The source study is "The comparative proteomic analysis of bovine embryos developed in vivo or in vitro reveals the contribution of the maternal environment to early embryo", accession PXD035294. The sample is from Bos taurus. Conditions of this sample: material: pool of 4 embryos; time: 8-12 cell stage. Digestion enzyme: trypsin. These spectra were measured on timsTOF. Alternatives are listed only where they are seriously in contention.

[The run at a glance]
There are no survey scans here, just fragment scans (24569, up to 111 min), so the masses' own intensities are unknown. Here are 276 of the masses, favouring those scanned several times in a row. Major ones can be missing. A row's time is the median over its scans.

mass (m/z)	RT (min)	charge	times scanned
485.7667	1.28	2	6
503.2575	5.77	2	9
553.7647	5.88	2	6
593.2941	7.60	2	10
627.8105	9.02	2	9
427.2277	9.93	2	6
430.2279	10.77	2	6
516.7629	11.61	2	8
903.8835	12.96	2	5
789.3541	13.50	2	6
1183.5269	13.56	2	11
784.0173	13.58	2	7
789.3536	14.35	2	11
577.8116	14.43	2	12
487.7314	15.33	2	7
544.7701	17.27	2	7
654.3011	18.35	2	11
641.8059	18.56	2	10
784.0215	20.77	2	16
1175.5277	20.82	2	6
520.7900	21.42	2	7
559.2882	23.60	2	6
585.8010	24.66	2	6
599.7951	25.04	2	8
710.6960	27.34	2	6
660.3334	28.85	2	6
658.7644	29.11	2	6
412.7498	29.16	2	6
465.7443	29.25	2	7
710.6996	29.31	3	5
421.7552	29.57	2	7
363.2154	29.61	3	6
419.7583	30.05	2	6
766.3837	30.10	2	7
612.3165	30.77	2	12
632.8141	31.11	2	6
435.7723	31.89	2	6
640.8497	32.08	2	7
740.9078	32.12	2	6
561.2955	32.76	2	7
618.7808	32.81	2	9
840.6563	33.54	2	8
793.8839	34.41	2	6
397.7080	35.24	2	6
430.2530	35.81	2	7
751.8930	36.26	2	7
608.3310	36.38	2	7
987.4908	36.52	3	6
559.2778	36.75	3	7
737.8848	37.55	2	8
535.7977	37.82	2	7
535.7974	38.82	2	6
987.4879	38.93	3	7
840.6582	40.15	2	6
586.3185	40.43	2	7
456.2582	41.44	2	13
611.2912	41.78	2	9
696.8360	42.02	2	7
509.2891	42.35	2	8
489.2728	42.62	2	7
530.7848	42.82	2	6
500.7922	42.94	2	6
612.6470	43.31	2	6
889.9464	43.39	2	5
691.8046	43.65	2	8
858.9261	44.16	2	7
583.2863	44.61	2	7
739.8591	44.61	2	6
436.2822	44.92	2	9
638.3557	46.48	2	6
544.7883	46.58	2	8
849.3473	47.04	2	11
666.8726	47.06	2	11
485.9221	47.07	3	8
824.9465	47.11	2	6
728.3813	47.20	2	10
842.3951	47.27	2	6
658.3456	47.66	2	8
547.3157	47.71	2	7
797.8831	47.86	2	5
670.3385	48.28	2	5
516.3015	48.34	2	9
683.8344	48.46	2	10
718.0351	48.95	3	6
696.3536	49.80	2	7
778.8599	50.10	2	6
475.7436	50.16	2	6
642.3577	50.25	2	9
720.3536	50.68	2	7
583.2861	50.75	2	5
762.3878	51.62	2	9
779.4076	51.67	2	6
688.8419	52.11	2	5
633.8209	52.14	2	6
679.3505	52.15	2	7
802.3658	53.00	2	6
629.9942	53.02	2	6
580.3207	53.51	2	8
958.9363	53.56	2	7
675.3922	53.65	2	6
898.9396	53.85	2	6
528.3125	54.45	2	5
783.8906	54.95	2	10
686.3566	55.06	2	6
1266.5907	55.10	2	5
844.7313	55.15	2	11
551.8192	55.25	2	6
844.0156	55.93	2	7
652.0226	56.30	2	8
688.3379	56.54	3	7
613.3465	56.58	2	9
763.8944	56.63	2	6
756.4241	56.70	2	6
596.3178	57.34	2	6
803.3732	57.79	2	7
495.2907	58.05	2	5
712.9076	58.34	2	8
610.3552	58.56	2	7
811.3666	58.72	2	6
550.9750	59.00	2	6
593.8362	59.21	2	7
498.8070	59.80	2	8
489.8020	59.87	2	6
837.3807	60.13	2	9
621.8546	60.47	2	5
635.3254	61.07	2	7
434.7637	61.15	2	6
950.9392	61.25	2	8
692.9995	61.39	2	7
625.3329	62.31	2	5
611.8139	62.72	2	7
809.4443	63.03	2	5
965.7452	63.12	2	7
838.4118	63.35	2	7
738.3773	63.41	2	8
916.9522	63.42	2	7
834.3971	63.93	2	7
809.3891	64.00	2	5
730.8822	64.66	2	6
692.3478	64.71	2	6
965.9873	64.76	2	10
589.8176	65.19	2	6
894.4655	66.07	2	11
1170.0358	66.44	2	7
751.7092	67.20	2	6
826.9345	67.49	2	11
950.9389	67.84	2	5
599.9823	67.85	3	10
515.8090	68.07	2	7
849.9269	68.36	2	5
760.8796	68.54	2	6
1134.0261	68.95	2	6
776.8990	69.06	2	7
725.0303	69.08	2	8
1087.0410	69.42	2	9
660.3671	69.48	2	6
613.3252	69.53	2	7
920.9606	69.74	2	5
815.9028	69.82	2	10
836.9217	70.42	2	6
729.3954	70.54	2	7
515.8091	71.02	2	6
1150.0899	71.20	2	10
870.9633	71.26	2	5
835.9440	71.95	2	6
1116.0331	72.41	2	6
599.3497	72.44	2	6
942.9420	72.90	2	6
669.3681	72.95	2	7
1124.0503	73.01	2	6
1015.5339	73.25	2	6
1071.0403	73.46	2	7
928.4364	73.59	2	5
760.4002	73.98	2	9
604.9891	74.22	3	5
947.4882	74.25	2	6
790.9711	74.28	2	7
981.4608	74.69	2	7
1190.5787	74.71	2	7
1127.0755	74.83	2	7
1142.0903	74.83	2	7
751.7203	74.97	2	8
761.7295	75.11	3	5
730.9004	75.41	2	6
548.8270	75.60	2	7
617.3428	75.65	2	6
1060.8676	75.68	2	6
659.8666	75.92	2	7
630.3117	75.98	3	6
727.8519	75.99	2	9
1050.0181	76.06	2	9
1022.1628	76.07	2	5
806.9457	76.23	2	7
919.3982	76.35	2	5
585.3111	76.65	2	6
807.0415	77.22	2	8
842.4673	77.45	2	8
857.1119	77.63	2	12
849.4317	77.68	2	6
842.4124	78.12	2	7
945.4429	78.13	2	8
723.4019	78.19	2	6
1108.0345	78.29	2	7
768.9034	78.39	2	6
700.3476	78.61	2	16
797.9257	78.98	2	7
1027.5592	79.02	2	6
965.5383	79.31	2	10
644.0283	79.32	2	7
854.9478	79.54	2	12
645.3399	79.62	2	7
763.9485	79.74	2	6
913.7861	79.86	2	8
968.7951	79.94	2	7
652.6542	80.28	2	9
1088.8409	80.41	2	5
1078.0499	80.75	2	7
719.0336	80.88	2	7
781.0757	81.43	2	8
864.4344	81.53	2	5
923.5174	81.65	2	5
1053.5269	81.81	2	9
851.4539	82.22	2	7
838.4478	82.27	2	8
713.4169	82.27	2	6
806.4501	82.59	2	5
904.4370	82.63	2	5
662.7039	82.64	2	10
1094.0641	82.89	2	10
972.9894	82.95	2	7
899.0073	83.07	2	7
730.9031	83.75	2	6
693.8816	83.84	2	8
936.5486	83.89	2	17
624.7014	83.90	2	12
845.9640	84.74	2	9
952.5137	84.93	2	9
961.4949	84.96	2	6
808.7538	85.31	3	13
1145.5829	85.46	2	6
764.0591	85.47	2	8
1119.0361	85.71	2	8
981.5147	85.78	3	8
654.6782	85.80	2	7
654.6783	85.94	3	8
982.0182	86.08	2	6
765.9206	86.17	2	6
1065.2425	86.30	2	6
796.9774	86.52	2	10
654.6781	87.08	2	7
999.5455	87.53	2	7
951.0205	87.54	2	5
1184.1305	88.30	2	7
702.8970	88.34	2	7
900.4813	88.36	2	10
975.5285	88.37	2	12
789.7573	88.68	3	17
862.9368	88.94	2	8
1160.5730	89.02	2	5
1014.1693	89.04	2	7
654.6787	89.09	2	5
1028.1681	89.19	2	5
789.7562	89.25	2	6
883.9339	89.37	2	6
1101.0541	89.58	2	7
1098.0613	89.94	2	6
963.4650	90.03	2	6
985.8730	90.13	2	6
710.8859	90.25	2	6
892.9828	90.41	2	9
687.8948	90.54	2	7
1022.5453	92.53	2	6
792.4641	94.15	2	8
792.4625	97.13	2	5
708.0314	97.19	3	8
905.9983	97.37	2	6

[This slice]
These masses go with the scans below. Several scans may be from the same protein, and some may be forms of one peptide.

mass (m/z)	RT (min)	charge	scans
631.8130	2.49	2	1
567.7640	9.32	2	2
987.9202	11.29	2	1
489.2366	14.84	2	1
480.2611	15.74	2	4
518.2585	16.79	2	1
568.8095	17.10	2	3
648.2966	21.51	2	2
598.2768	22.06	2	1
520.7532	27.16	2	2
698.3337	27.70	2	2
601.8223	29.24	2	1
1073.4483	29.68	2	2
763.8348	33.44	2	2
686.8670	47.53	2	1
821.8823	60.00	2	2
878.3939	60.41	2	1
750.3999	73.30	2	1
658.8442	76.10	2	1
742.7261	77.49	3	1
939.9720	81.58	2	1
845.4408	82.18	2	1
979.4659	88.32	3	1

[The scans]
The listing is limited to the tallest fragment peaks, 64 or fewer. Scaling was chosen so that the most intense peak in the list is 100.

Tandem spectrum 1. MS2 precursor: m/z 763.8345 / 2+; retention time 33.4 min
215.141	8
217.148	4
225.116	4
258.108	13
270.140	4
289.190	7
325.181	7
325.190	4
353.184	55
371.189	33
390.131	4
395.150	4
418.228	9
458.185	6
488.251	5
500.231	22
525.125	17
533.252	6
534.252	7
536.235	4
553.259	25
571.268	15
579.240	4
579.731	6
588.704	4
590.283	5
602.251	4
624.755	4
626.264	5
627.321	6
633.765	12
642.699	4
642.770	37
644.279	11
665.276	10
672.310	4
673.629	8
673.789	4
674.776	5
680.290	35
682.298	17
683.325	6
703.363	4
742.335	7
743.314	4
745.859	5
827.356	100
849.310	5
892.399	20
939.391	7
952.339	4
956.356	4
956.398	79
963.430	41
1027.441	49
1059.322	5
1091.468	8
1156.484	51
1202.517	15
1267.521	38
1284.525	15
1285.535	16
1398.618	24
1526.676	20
Sequence: EIQEAEFM(+15.99)DEAAK
Assignment confidence: 0.99
Assigned peaks:
  827.356 y7+
  956.398 y8+
  353.184 b3-H2O+
  1156.484 y10+
  1027.441 y9+
  963.430 y9-CH4SO+
  1267.521 y11-NH3+
  642.770 y11++
  680.290 y6+
  371.189 b3+
  553.259 b5-H2O+
  500.231 b4+
  892.399 y8-CH4SO+
  682.298 b6-H2O+
  1285.535 y11+ isotope
  571.268 b5+
  1284.525 y11+
  258.108 QE internal
  633.765 y11-H2O++
  418.228 y4+
  215.141 a2+
  289.190 y3+
  458.185 QEAE internal
  533.252 y5+

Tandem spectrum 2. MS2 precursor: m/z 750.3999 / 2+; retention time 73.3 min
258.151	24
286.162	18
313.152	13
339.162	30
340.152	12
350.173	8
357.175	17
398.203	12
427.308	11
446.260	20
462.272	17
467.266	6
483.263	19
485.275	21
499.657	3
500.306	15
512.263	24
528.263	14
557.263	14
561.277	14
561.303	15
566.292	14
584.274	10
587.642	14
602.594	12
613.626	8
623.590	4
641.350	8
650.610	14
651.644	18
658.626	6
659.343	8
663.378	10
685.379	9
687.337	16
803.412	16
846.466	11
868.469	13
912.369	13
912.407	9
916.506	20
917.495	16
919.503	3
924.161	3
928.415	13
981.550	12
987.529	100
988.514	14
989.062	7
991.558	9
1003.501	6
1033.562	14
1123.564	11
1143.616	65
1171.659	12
Sequence: ENLGVALEIDGLEK
Assignment confidence: 0.90
Assigned peaks:
  987.529 y9+
  1143.616 y11+
  339.162 b3-H2O+
  485.275 y9-H2O++
  916.506 y8+
  446.260 y4+
  357.175 b3+
  803.412 y7+
  561.277 y5+
  566.292 b6-H2O+
  340.152 b3-NH3+

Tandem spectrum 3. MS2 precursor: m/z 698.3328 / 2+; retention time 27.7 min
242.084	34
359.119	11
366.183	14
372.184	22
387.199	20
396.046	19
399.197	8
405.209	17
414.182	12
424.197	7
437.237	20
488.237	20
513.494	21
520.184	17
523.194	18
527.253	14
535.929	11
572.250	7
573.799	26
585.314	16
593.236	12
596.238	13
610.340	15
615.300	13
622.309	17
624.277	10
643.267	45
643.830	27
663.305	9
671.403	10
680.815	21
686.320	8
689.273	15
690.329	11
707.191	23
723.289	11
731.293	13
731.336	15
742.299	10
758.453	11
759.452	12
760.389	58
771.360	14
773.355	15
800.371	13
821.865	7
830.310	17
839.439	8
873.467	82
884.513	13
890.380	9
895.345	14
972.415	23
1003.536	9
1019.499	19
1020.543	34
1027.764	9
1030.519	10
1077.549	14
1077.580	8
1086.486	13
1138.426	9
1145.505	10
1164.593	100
Sequence: AC(+57.02)SGFINNNAVTK
Assignment confidence: 0.90
Assigned peaks:
  1164.593 y11+
  873.467 y8+
  760.389 y7+
  1020.543 y9+
  573.799 y11-H2O++
  372.184 y7-NH3++
  437.237 y8++
  523.194 b5+
  405.209 SGFI internal
  1077.549 y10+
  399.197 NNAV internal

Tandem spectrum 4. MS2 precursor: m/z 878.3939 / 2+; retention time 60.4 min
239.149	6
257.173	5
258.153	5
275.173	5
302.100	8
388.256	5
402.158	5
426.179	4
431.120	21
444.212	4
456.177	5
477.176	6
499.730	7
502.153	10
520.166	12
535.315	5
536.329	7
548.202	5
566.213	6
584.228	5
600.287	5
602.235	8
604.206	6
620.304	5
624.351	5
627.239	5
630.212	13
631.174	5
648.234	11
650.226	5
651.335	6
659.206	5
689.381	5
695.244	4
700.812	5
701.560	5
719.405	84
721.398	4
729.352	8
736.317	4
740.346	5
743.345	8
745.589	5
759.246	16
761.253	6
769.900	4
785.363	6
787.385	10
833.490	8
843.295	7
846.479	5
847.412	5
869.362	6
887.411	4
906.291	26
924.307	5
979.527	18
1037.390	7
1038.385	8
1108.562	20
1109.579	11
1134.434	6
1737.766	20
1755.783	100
Sequence: EGDM(+15.99)AQEM(+15.99)LPSFLQK
Assignment confidence: 0.99
Assigned peaks:
  1755.783 precursor+
  719.405 y6+
  906.291 b8-H2O+
  431.120 b4-H2O+
  1108.562 y9+
  979.527 y8+
  630.212 b6-H2O+
  520.166 b5+
  648.234 b6+
  502.153 b5-H2O+
  1038.385 b9+ isotope
  302.100 b3+
  1037.390 b9+
  1134.434 b10+
  785.363 y13++
  924.307 b8+
  388.256 y3+
  535.315 y4+
  584.228 b6-CH4SO+
  275.173 y2+

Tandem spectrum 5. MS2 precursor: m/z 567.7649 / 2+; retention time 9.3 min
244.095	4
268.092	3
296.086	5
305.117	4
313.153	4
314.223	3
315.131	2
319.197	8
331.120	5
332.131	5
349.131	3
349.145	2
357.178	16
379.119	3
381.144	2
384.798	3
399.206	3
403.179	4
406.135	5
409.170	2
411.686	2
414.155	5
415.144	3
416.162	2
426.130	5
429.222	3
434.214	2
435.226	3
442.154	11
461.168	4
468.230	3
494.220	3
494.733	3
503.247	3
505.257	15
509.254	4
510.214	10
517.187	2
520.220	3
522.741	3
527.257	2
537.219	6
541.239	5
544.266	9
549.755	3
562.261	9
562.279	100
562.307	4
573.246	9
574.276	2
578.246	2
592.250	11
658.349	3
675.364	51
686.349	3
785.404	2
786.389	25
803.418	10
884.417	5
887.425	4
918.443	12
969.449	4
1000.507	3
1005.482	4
Sequence: ESDQLGADATK
Assignment confidence: 0.99
Assigned peaks:
  562.279 y6+
  675.364 y7+
  786.389 y8-NH3+
  505.257 y5+
  918.443 y9+
  442.154 b4-H2O+
  803.418 y8+
  544.266 y6-H2O+
  573.246 b5+
  319.197 y3+
  331.120 SDQ internal
  1005.482 y10+
  494.733 y10-NH3++
  503.247 y10++
  785.404 y8-H2O+
  434.214 y4+

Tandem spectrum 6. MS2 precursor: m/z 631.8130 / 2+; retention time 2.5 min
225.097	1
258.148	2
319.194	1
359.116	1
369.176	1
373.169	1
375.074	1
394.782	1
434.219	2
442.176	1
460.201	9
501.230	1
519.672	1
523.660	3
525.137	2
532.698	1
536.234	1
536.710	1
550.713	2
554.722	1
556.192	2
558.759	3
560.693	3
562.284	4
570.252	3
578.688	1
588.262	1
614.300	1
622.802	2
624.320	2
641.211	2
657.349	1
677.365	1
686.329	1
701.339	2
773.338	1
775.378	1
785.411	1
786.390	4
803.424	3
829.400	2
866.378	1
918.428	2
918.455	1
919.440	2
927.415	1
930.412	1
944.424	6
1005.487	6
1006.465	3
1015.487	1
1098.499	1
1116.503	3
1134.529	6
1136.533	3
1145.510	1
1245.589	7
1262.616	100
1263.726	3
Compared with scan 5, this peptide measures about 128.10 Da heavier. Shared peaks include that scan's y3+, y4+, y6+, y8+, y9+ and y10+. Moved by the same mass: scan 5's b5+ to 701.339 (b6+ here).
Sequence: KESDQLGADATK
Assignment confidence: 0.99
Assigned peaks:
  1262.616 precursor+
  460.201 b4+
  944.424 b9+
  1134.529 y11+
  1005.487 y10+
  562.284 y6+
  786.390 y8-NH3+
  803.424 y8+
  1116.503 b11+
  570.252 b5-H2O+
  558.759 b11++
  434.219 y4+
  622.802 precursor-H2O++
  701.339 b6+
  258.148 b2+
  829.400 b8+
  319.194 y3+
  1098.499 b11-H2O+
  918.455 y9+
  657.349 y7-H2O+
  1015.487 b10+
  588.262 b5+
  785.411 y8-H2O+
  927.415 b9-NH3+

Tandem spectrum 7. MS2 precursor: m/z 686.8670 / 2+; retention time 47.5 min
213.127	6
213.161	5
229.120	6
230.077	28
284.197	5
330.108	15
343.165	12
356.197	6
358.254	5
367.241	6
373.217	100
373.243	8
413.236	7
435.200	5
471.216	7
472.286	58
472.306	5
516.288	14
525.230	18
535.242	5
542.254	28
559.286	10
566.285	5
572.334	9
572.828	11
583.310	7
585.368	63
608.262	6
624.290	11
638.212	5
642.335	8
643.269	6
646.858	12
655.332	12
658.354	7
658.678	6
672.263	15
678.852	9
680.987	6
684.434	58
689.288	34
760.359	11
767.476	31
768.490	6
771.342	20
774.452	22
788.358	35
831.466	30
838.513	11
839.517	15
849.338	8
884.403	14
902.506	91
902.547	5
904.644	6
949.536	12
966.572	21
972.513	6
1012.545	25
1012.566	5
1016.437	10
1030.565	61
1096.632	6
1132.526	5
Sequence: DNIQAM(+15.99)VIVPTR
Assignment confidence: 0.99
Assigned peaks:
  373.217 y3+
  902.506 y8+
  585.368 y5+
  1030.565 y9+
  684.434 y6+
  472.286 y4+
  788.358 b7+
  689.288 b6+
  767.476 y7-CH4SO+
  831.466 y7+
  230.077 b2+
  542.254 b5+
  966.572 y9-CH4SO+
  525.230 b5-NH3+
  672.263 b6-NH3+
  884.403 b8-NH3+
  838.513 y8-CH4SO+
  760.359 a7+
  572.334 y10++
  471.216 b4+
  1012.566 y9-H2O+

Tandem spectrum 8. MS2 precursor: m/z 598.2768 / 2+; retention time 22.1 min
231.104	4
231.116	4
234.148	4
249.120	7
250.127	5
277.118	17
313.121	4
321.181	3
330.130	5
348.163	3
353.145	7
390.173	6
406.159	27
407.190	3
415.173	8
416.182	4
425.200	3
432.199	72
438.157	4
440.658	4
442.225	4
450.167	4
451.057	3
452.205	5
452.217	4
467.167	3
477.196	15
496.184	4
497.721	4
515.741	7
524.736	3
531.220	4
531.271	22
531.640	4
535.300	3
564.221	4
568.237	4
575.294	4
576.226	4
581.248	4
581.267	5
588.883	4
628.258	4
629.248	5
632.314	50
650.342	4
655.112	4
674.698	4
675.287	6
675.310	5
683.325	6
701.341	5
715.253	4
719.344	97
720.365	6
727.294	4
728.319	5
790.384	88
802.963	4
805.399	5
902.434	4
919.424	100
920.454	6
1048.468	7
Sequence: FEEASTVPC(+57.02)R
Assignment confidence: 0.99
Assigned peaks:
  919.424 y8+
  719.344 y6+
  790.384 y7+
  432.199 y3+
  632.314 y5+
  406.159 b3+
  531.271 y4+
  277.118 b2+
  477.196 b4+
  415.173 y3-NH3+
  249.120 a2+
  1048.468 y9+
  330.130 EEA internal
  701.341 y6-H2O+
  564.221 b5+
  524.736 y9++

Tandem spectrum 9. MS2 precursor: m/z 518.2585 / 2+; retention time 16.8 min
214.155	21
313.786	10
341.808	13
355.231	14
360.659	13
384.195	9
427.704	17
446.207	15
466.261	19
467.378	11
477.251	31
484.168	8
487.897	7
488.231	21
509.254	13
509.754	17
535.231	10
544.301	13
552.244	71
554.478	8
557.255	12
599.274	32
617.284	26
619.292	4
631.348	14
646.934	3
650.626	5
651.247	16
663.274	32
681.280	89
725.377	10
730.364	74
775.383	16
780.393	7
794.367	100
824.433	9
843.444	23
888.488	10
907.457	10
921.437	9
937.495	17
Sequence: QLLETM(+15.99)ER
Assignment confidence: 0.99
Assigned peaks:
  794.367 y6+
  681.280 y5+
  552.244 y4+
  663.274 y5-H2O+
  617.284 y5-CH4SO+
  214.155 a2+
  466.261 b4-H2O+
  509.754 precursor-NH3++
  355.231 b3+
  509.254 precursor-H2O++
  907.457 y7+

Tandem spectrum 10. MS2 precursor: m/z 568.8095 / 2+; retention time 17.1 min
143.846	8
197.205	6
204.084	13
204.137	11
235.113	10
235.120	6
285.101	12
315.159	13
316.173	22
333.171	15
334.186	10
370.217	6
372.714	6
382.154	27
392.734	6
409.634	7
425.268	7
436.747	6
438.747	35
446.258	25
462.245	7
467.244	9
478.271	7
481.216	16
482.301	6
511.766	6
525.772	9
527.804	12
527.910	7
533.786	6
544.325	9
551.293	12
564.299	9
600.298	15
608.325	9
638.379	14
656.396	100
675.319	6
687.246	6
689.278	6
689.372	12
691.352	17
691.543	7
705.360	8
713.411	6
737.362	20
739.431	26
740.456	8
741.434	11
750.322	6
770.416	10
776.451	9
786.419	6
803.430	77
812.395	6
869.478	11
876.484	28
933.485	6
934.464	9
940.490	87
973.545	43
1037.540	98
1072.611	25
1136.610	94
Sequence: VPHM(+15.99)PLIEGK
Assignment confidence: 0.99
Assigned peaks:
  656.396 y6+
  1037.540 y9+
  1136.610 precursor+
  940.490 y8+
  803.430 y7+
  973.545 y9-CH4SO+
  876.484 y8-CH4SO+
  382.154 PHM(+15.99) internal
  739.431 y7-CH4SO+
  446.258 y4+
  316.173 b3-H2O+
  691.352 b6+
  481.216 b4+
  333.171 y3+
  638.379 y6-H2O+
  285.101 HM(+15.99) internal
  869.478 b8-CH4SO+
  204.137 y2+
  334.186 b3+
  467.244 b8++
  235.120 PH internal
  786.419 b7-H2O+
  933.485 b8+

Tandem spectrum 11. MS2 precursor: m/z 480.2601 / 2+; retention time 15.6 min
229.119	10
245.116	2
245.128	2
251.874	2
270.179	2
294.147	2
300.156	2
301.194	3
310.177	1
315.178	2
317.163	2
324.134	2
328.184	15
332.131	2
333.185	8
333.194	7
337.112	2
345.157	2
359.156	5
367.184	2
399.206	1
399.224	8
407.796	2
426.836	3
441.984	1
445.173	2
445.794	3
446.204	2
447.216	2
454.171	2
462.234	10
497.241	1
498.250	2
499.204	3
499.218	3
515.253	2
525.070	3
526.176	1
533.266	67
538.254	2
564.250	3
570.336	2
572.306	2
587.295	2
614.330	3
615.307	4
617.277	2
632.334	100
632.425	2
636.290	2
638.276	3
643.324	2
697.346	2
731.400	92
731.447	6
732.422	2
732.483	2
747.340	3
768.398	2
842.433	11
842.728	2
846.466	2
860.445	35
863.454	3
Sequence: VEVVAEASR
Assignment confidence: 0.99
Assigned peaks:
  632.334 y6+
  731.400 y7+
  533.266 y5+
  860.445 y8+
  328.184 b3+
  842.433 y8-H2O+
  462.234 y4+
  229.119 b2+
  399.224 EVVA internal
  333.185 y3+
  359.156 AEAS internal
  615.307 y6-NH3+
  614.330 y6-H2O+
  270.179 VVA internal
  315.178 y3-H2O+
  245.128 y2-NH3+
  515.253 y5-H2O+
  300.156 VAE internal
  310.177 b3-H2O+

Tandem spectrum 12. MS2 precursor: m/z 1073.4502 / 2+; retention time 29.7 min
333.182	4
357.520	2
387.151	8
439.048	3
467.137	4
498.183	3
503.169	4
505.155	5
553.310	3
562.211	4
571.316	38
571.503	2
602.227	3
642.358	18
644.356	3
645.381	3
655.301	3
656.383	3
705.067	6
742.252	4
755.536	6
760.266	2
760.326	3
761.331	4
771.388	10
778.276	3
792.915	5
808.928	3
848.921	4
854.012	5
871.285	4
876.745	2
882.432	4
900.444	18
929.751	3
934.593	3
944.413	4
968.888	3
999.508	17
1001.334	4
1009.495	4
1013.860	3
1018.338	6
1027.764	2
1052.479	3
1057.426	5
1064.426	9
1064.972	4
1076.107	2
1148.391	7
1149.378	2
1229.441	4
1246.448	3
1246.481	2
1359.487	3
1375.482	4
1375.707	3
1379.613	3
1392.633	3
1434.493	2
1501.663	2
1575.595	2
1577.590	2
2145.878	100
Sequence: EEQEEDEEEVEEAPGQAAK
Assignment confidence: 0.99
Assigned peaks:
  2145.878 precursor+
  571.316 y6+
  642.358 y7+
  900.444 y9+
  999.508 y10+
  771.388 y8+
  1064.426 precursor-H2O++
  387.151 b3+
  1018.338 b8+
  871.285 b7-H2O+
  882.432 y9-H2O+
  1375.482 b11+
  742.252 b6-H2O+
  1001.334 b8-NH3+
  1229.441 b10-NH3+
  944.413 y17++
  1246.448 b10+
  498.183 b4-H2O+
  1575.595 b13+
  760.266 b6+
  1501.663 y14+

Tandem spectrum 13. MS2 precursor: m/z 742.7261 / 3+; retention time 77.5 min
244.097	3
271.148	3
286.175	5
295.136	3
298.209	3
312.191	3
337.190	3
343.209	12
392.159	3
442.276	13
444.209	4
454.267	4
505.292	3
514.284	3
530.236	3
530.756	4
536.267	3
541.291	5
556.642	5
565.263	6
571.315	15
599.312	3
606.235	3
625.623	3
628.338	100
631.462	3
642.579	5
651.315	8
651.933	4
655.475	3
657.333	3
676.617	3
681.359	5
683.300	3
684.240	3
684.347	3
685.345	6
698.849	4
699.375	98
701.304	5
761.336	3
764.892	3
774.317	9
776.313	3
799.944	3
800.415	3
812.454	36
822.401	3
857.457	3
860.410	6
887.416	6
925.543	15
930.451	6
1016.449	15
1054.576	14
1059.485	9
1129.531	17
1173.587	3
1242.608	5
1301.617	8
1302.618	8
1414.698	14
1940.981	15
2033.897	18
Sequence: TALPASGSSTGELELLAGEVPAR
Assignment confidence: 0.99
Assigned peaks:
  628.338 y6+
  699.375 y7+
  812.454 y8+
  571.315 y5+
  1940.981 y20+
  925.543 y9+
  1414.698 b15+
  1054.576 y10+
  442.276 y4+
  343.209 y3+
  1059.485 b12+
  1302.618 b14+ isotope
  1301.617 b14+
  930.451 b11+
  685.345 b8+
  286.175 b3+
  541.291 b6+
  681.359 y7-H2O+
  454.267 b5+
  298.209 LLA internal

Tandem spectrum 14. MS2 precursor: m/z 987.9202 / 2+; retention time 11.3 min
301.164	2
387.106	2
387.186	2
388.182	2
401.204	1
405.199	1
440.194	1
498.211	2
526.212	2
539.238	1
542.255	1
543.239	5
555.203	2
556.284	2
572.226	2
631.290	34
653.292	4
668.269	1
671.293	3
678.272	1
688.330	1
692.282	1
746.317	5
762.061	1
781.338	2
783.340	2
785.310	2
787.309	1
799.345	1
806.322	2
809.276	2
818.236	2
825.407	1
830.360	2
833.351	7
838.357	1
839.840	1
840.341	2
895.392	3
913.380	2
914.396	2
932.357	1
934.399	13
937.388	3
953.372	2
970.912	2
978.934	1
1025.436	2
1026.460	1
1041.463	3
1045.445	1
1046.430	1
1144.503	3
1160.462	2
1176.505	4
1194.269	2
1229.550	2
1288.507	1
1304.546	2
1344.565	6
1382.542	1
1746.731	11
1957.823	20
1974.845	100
Sequence: EVAENQQNQTSDPEEEK
Assignment confidence: 0.99
Assigned peaks:
  1974.845 precursor+
  631.290 y5+
  934.399 y8+
  1746.731 y15+
  833.351 y7+
  1344.565 b12+
  746.317 y6+
  543.239 b5+
  653.292 b6-H2O+
  1176.505 y10+
  671.293 b6+
  1041.463 b9+
  895.392 b8-H2O+
  1304.546 y11+
  387.186 y3-H2O+
  1229.550 b11+
  781.338 b7-H2O+
  914.396 y16-H2O++
  526.212 b5-NH3+
  405.199 y3+
  978.934 precursor-H2O++
  799.345 b7+
  838.357 y14++
  1045.445 y9-NH3+

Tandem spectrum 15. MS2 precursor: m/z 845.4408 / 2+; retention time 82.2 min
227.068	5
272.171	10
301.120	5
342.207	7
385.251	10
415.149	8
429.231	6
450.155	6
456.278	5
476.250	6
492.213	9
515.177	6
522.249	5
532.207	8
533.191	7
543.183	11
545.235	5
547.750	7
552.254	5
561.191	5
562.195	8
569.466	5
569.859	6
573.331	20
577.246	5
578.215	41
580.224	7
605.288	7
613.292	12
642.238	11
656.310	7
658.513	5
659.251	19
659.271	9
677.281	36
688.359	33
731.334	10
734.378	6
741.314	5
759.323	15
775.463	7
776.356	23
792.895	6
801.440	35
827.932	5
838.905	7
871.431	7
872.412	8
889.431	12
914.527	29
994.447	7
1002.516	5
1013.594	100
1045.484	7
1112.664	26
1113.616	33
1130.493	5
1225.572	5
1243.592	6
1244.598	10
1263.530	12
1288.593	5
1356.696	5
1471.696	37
Sequence: DGQNYVVLLDSTLPR
Assignment confidence: 0.99
Assigned peaks:
  1013.594 y9+
  578.215 b5+
  677.281 b6+
  801.440 y7+
  688.359 y6+
  914.527 y8+
  1112.664 y10+
  776.356 b7+
  573.331 y5+
  759.323 b7-NH3+
  889.431 b8+
  272.171 y2+
  385.251 y3+
  659.271 b6-H2O+
  415.149 b4+
  872.412 b8-NH3+
  871.431 b8-H2O+
  429.231 LLDS internal
  476.250 NYVV internal
  1002.516 b9+
  561.191 b5-NH3+
  1288.593 b12-NH3+

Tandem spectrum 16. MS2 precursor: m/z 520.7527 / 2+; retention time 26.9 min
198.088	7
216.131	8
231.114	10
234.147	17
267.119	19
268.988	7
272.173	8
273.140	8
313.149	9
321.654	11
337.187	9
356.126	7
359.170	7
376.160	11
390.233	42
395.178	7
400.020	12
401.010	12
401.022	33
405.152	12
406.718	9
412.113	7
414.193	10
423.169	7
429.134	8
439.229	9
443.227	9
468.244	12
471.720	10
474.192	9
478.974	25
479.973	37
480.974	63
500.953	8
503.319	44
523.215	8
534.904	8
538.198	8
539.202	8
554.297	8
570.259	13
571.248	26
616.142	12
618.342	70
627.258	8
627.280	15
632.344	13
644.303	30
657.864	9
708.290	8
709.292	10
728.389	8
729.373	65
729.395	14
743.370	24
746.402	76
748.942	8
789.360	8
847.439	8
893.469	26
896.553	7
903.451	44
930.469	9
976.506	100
Sequence: M(+15.99)FQDIGVSK
Assignment confidence: 0.99
Assigned peaks:
  746.402 y7+
  618.342 y6+
  729.373 y7-NH3+
  503.319 y5+
  390.233 y4+
  644.303 b6-CH4SO+
  893.469 y8+
  743.370 b7-CH4SO+
  267.119 a2+
  234.147 y2+
  405.152 b3-H2O+
  231.114 b2-CH4SO+
  216.131 y2-H2O+
  789.360 b7-H2O+
  538.198 b4+
  728.389 y7-H2O+
  708.290 b6+
  359.170 b3-CH4SO+
  423.169 b3+
  395.178 a3+

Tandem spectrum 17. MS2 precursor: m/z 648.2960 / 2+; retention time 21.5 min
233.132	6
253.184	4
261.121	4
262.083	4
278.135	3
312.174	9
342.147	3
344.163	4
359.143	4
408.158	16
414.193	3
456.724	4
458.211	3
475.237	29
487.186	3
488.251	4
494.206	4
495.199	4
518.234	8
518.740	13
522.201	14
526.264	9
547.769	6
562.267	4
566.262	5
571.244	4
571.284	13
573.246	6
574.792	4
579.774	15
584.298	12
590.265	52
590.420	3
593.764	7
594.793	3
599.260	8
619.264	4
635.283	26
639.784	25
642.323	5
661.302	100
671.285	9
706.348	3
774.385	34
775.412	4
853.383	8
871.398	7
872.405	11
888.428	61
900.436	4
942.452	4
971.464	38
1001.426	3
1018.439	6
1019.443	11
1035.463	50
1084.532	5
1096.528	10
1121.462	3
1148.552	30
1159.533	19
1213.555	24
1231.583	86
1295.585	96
Sequence: M(+15.99)IM(+15.99)NLADYHR
Assignment confidence: 0.99
Assigned peaks:
  661.302 y5+
  1295.585 precursor+
  888.428 y7+
  590.265 y4+
  1035.463 y8+
  971.464 y8-CH4SO+
  774.385 y6+
  1148.552 y9+
  475.237 y3+
  635.283 b5+
  639.784 precursor-NH3++
  408.158 b3+
  522.201 b4+
  571.284 b5-CH4SO+
  312.174 y2+
  518.234 y8++
  871.398 y7-NH3+
  573.246 y4-NH3+
  233.132 a2+
  1018.439 y8-NH3+
  642.323 b6-CH4SO+
  566.262 y9-NH3++
  494.206 a4+
  262.083 M(+15.99)N internal
  488.251 IM(+15.99)NL internal
  261.121 b2+
  344.163 b3-CH4SO+
  1121.462 b9+
  414.193 NLAD internal
  458.211 y3-NH3+

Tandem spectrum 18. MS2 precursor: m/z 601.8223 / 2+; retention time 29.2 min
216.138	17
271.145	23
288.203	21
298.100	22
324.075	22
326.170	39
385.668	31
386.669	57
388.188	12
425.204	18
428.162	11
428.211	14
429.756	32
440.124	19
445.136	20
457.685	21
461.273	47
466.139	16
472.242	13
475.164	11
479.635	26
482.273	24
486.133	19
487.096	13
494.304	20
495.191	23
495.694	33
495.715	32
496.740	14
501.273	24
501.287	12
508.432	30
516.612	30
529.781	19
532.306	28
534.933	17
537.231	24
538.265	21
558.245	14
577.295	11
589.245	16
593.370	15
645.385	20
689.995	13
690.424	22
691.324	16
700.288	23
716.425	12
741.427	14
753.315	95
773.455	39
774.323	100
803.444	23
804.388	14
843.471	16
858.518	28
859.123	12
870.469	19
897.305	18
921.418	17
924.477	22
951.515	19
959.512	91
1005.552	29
Sequence: GSVADGAIAAGVSK
Assignment confidence: 0.90
Assigned peaks:
  959.512 y11+
  461.273 y5+
  773.455 y9+
  532.306 y6+
  645.385 y7+
  870.469 y10-H2O+
  216.138 a3+
  558.245 b7+
  716.425 y8+

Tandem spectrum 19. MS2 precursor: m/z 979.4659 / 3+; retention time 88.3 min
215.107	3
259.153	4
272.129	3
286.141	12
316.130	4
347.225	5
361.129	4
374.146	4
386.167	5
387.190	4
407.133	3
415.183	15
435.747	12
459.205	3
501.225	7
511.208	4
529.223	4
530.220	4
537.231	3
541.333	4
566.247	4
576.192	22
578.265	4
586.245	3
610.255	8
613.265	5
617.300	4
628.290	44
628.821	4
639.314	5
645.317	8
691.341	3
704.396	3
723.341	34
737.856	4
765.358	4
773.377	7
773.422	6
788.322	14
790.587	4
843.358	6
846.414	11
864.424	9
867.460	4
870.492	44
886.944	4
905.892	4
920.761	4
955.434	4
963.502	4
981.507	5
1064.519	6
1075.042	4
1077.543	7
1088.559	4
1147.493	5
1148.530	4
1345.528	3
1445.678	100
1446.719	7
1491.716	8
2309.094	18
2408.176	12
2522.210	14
Sequence: (+42.01)-TAAENVC(+57.02)YTLINVPM(+15.99)DSEPPSEISLK
Assignment confidence: 0.90
Assigned peaks:
  1445.678 y13+
  870.492 y8+
  628.290 b6+
  723.341 y13++
  576.192 PM(+15.99)DSE internal
  2309.094 y20+
  415.183 b4+
  2522.210 y22+
  788.322 b7+
  286.141 b3+
  435.747 y8++
  2408.176 y21+
  1491.716 b13+
  501.225 a5+
  347.225 y3+
  981.507 y9-H2O+
  1147.493 b10-H2O+
  386.167 AAEN internal
  1075.042 y19++
  374.146 NVC(+57.02) internal
  511.208 b5-H2O+
  529.223 b5+
  691.341 y13-CH4SO++

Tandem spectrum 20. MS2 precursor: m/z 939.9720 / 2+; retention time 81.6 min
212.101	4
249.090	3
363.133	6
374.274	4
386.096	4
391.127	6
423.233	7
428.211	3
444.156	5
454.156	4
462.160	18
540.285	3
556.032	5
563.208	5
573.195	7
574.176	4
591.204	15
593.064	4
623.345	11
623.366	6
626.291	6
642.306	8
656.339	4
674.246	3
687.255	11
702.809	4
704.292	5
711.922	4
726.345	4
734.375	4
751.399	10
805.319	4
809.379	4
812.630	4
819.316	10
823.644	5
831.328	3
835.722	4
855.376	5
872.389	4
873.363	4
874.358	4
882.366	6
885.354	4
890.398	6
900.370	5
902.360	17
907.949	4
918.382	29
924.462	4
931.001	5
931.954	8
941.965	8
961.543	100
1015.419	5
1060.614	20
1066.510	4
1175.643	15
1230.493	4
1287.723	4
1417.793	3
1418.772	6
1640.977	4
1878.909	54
Sequence: M(+15.99)ENAELDVPIQSIFTR
Assignment confidence: 0.90
Assigned peaks:
  961.543 y8+
  1878.909 precursor+
  918.382 b8+
  1060.614 y9+
  462.160 b4+
  591.204 b5+
  1175.643 y10+
  623.345 y5+
  687.255 b6-NH3+
  751.399 y6+
  819.316 b7+
  573.195 b5-H2O+
  423.233 y3+
  391.127 b3+
  363.133 a3+
  704.292 b6+
  900.370 b8-H2O+
  563.208 a5+
  444.156 b4-H2O+
  574.176 b5-NH3+
  734.375 y6-NH3+
  428.211 NAEL internal
  249.090 a2+

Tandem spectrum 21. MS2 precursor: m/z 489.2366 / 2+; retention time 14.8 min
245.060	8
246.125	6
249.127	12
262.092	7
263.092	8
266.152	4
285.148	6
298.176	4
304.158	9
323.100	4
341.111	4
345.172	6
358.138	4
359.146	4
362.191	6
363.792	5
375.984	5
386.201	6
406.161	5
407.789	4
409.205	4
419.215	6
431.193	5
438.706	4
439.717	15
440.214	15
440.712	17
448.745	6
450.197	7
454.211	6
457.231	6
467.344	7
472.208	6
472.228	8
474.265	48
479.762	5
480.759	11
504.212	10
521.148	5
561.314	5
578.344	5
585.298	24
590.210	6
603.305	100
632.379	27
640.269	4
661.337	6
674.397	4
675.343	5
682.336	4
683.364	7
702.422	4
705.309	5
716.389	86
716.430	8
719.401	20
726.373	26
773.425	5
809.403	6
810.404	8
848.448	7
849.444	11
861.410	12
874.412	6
Sequence: NM(+15.99)LEAVER
Assignment confidence: 0.99
Assigned peaks:
  603.305 y5+
  716.389 y6+
  474.265 y4+
  585.298 y5-H2O+
  440.214 b4-CH4SO+
  504.212 b4+
  304.158 y2+
  245.060 b2-NH3+
  386.201 y3-NH3+
  358.138 b3-NH3+
Further peaks fit a co-eluting peptide: KESPLQFK [z=2] - b3+ 345.172, b6+ 683.364, y6+ 719.401, y7+ 848.448

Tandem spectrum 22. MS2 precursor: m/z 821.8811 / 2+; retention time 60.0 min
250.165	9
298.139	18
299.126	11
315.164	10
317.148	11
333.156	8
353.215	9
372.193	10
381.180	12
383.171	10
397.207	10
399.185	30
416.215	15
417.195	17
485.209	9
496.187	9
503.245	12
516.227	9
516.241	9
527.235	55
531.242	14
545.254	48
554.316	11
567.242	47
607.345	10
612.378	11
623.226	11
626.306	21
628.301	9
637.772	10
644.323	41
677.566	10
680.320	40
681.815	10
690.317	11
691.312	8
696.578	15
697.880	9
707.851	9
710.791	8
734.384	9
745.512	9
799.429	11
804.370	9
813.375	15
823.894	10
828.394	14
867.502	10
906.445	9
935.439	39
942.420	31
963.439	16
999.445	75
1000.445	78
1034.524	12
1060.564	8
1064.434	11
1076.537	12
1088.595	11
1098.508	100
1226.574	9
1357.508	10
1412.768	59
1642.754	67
Sequence: LDSTQVGDFLGESM(+15.99)K
Assignment confidence: 0.99
Assigned peaks:
  1098.508 y10+
  1000.445 y9+ isotope
  999.445 y9+
  1642.754 precursor+
  545.254 b5+
  567.242 y5+
  644.323 b6+
  680.320 y6+
  935.439 a9+
  942.420 y8+
  399.185 b4-H2O+
  626.306 b6-H2O+
  298.139 b3-H2O+
  417.195 b4+
  963.439 b9+
  813.375 precursor-NH3++
  416.215 STQV internal
  381.180 y3+
  1076.537 b10+
  503.245 y5-CH4SO+
  1226.574 y11+

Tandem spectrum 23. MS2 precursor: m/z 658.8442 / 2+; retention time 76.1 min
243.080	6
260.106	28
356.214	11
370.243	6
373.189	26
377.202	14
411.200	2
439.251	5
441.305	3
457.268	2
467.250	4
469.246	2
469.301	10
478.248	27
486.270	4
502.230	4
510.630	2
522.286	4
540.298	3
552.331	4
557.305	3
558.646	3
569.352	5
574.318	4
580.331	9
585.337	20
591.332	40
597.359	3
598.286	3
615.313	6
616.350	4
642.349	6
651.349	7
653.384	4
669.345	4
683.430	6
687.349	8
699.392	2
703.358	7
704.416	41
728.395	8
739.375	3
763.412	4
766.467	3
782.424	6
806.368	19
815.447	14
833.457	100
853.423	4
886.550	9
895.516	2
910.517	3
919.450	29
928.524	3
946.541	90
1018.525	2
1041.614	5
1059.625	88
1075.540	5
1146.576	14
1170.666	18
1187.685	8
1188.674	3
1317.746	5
Sequence: VAAGVLCELAQDK
Assignment confidence: 0.90
Assigned peaks:
  919.450 y8+
  806.368 y7+
  1146.576 y11+
  703.358 y6+
  1075.540 y10+
  574.318 y5+
  1018.525 y9+

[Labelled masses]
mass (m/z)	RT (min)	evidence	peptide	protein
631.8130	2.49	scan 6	KESDQLGADATK	EPB41L2
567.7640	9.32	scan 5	ESDQLGADATK	EPB41L2
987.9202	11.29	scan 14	EVAENQQNQTSDPEEEK	EPB41L2
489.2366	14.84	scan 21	NM(+15.99)LEAVER	OSBPL1A
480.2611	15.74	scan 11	VEVVAEASR	OSBPL1A
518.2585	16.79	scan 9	QLLETM(+15.99)ER	OSBPL1A
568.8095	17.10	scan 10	VPHM(+15.99)PLIEGK	EPB41L2
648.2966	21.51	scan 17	M(+15.99)IM(+15.99)NLADYHR	KHDC3L
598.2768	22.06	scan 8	FEEASTVPC(+57.02)R	TBL2
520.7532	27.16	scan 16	M(+15.99)FQDIGVSK	Cullin-1 (A0AAA9TP30)
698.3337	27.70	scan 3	AC(+57.02)SGFINNNAVTK	Cullin-1 (A0AAA9TP30)
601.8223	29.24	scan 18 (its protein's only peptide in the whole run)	GSVADGAIAAGVSK	WDR20 (rests on one peptide)
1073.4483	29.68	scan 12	EEQEEDEEEVEEAPGQAAK	EPB41L2
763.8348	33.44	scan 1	EIQEAEFM(+15.99)DEAAK	EPB41L2
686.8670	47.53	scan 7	DNIQAM(+15.99)VIVPTR	DDX6
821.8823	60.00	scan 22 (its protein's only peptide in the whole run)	LDSTQVGDFLGESM(+15.99)K	ARFGEF2 (rests on one peptide)
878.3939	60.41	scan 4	EGDM(+15.99)AQEM(+15.99)LPSFLQK	OSBPL1A
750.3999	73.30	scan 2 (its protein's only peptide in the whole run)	ENLGVALEIDGLEK	CCDC167 (rests on one peptide)
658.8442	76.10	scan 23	VAAGVLCELAQDK	JUP (or a close relative)
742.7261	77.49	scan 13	TALPASGSSTGELELLAGEVPAR	EPN1
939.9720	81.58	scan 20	M(+15.99)ENAELDVPIQSIFTR	THBS1
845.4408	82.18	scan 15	DGQNYVVLLDSTLPR	Uncharacterized protein (F1MF76)
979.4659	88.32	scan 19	(+42.01)-TAAENVC(+57.02)YTLINVPM(+15.99)DSEPPSEISLK	COPB1

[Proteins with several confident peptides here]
- Scans 1, 5, 6, 10, 12 and 14: 6 peptides of Protein 4.1 (EPB41L2, A0A3Q1LWK1). These scans cover residues 13-24, 29-45, 167-179, 590-599 and 810-828 of its 1046 residues.
- Scans 3 and 16: 2 peptides of Cullin-1 (LOC112446327, A0AAA9TP30). These scans cover residues 389-401 and 498-506 of its 767 residues.
- Scans 4, 9, 11 and 21: 4 peptides of Oxysterol-binding protein (OSBPL1A, A0A3Q1MG93). These scans cover residues 23-30, 128-135 and 386-409 of its 1012 residues.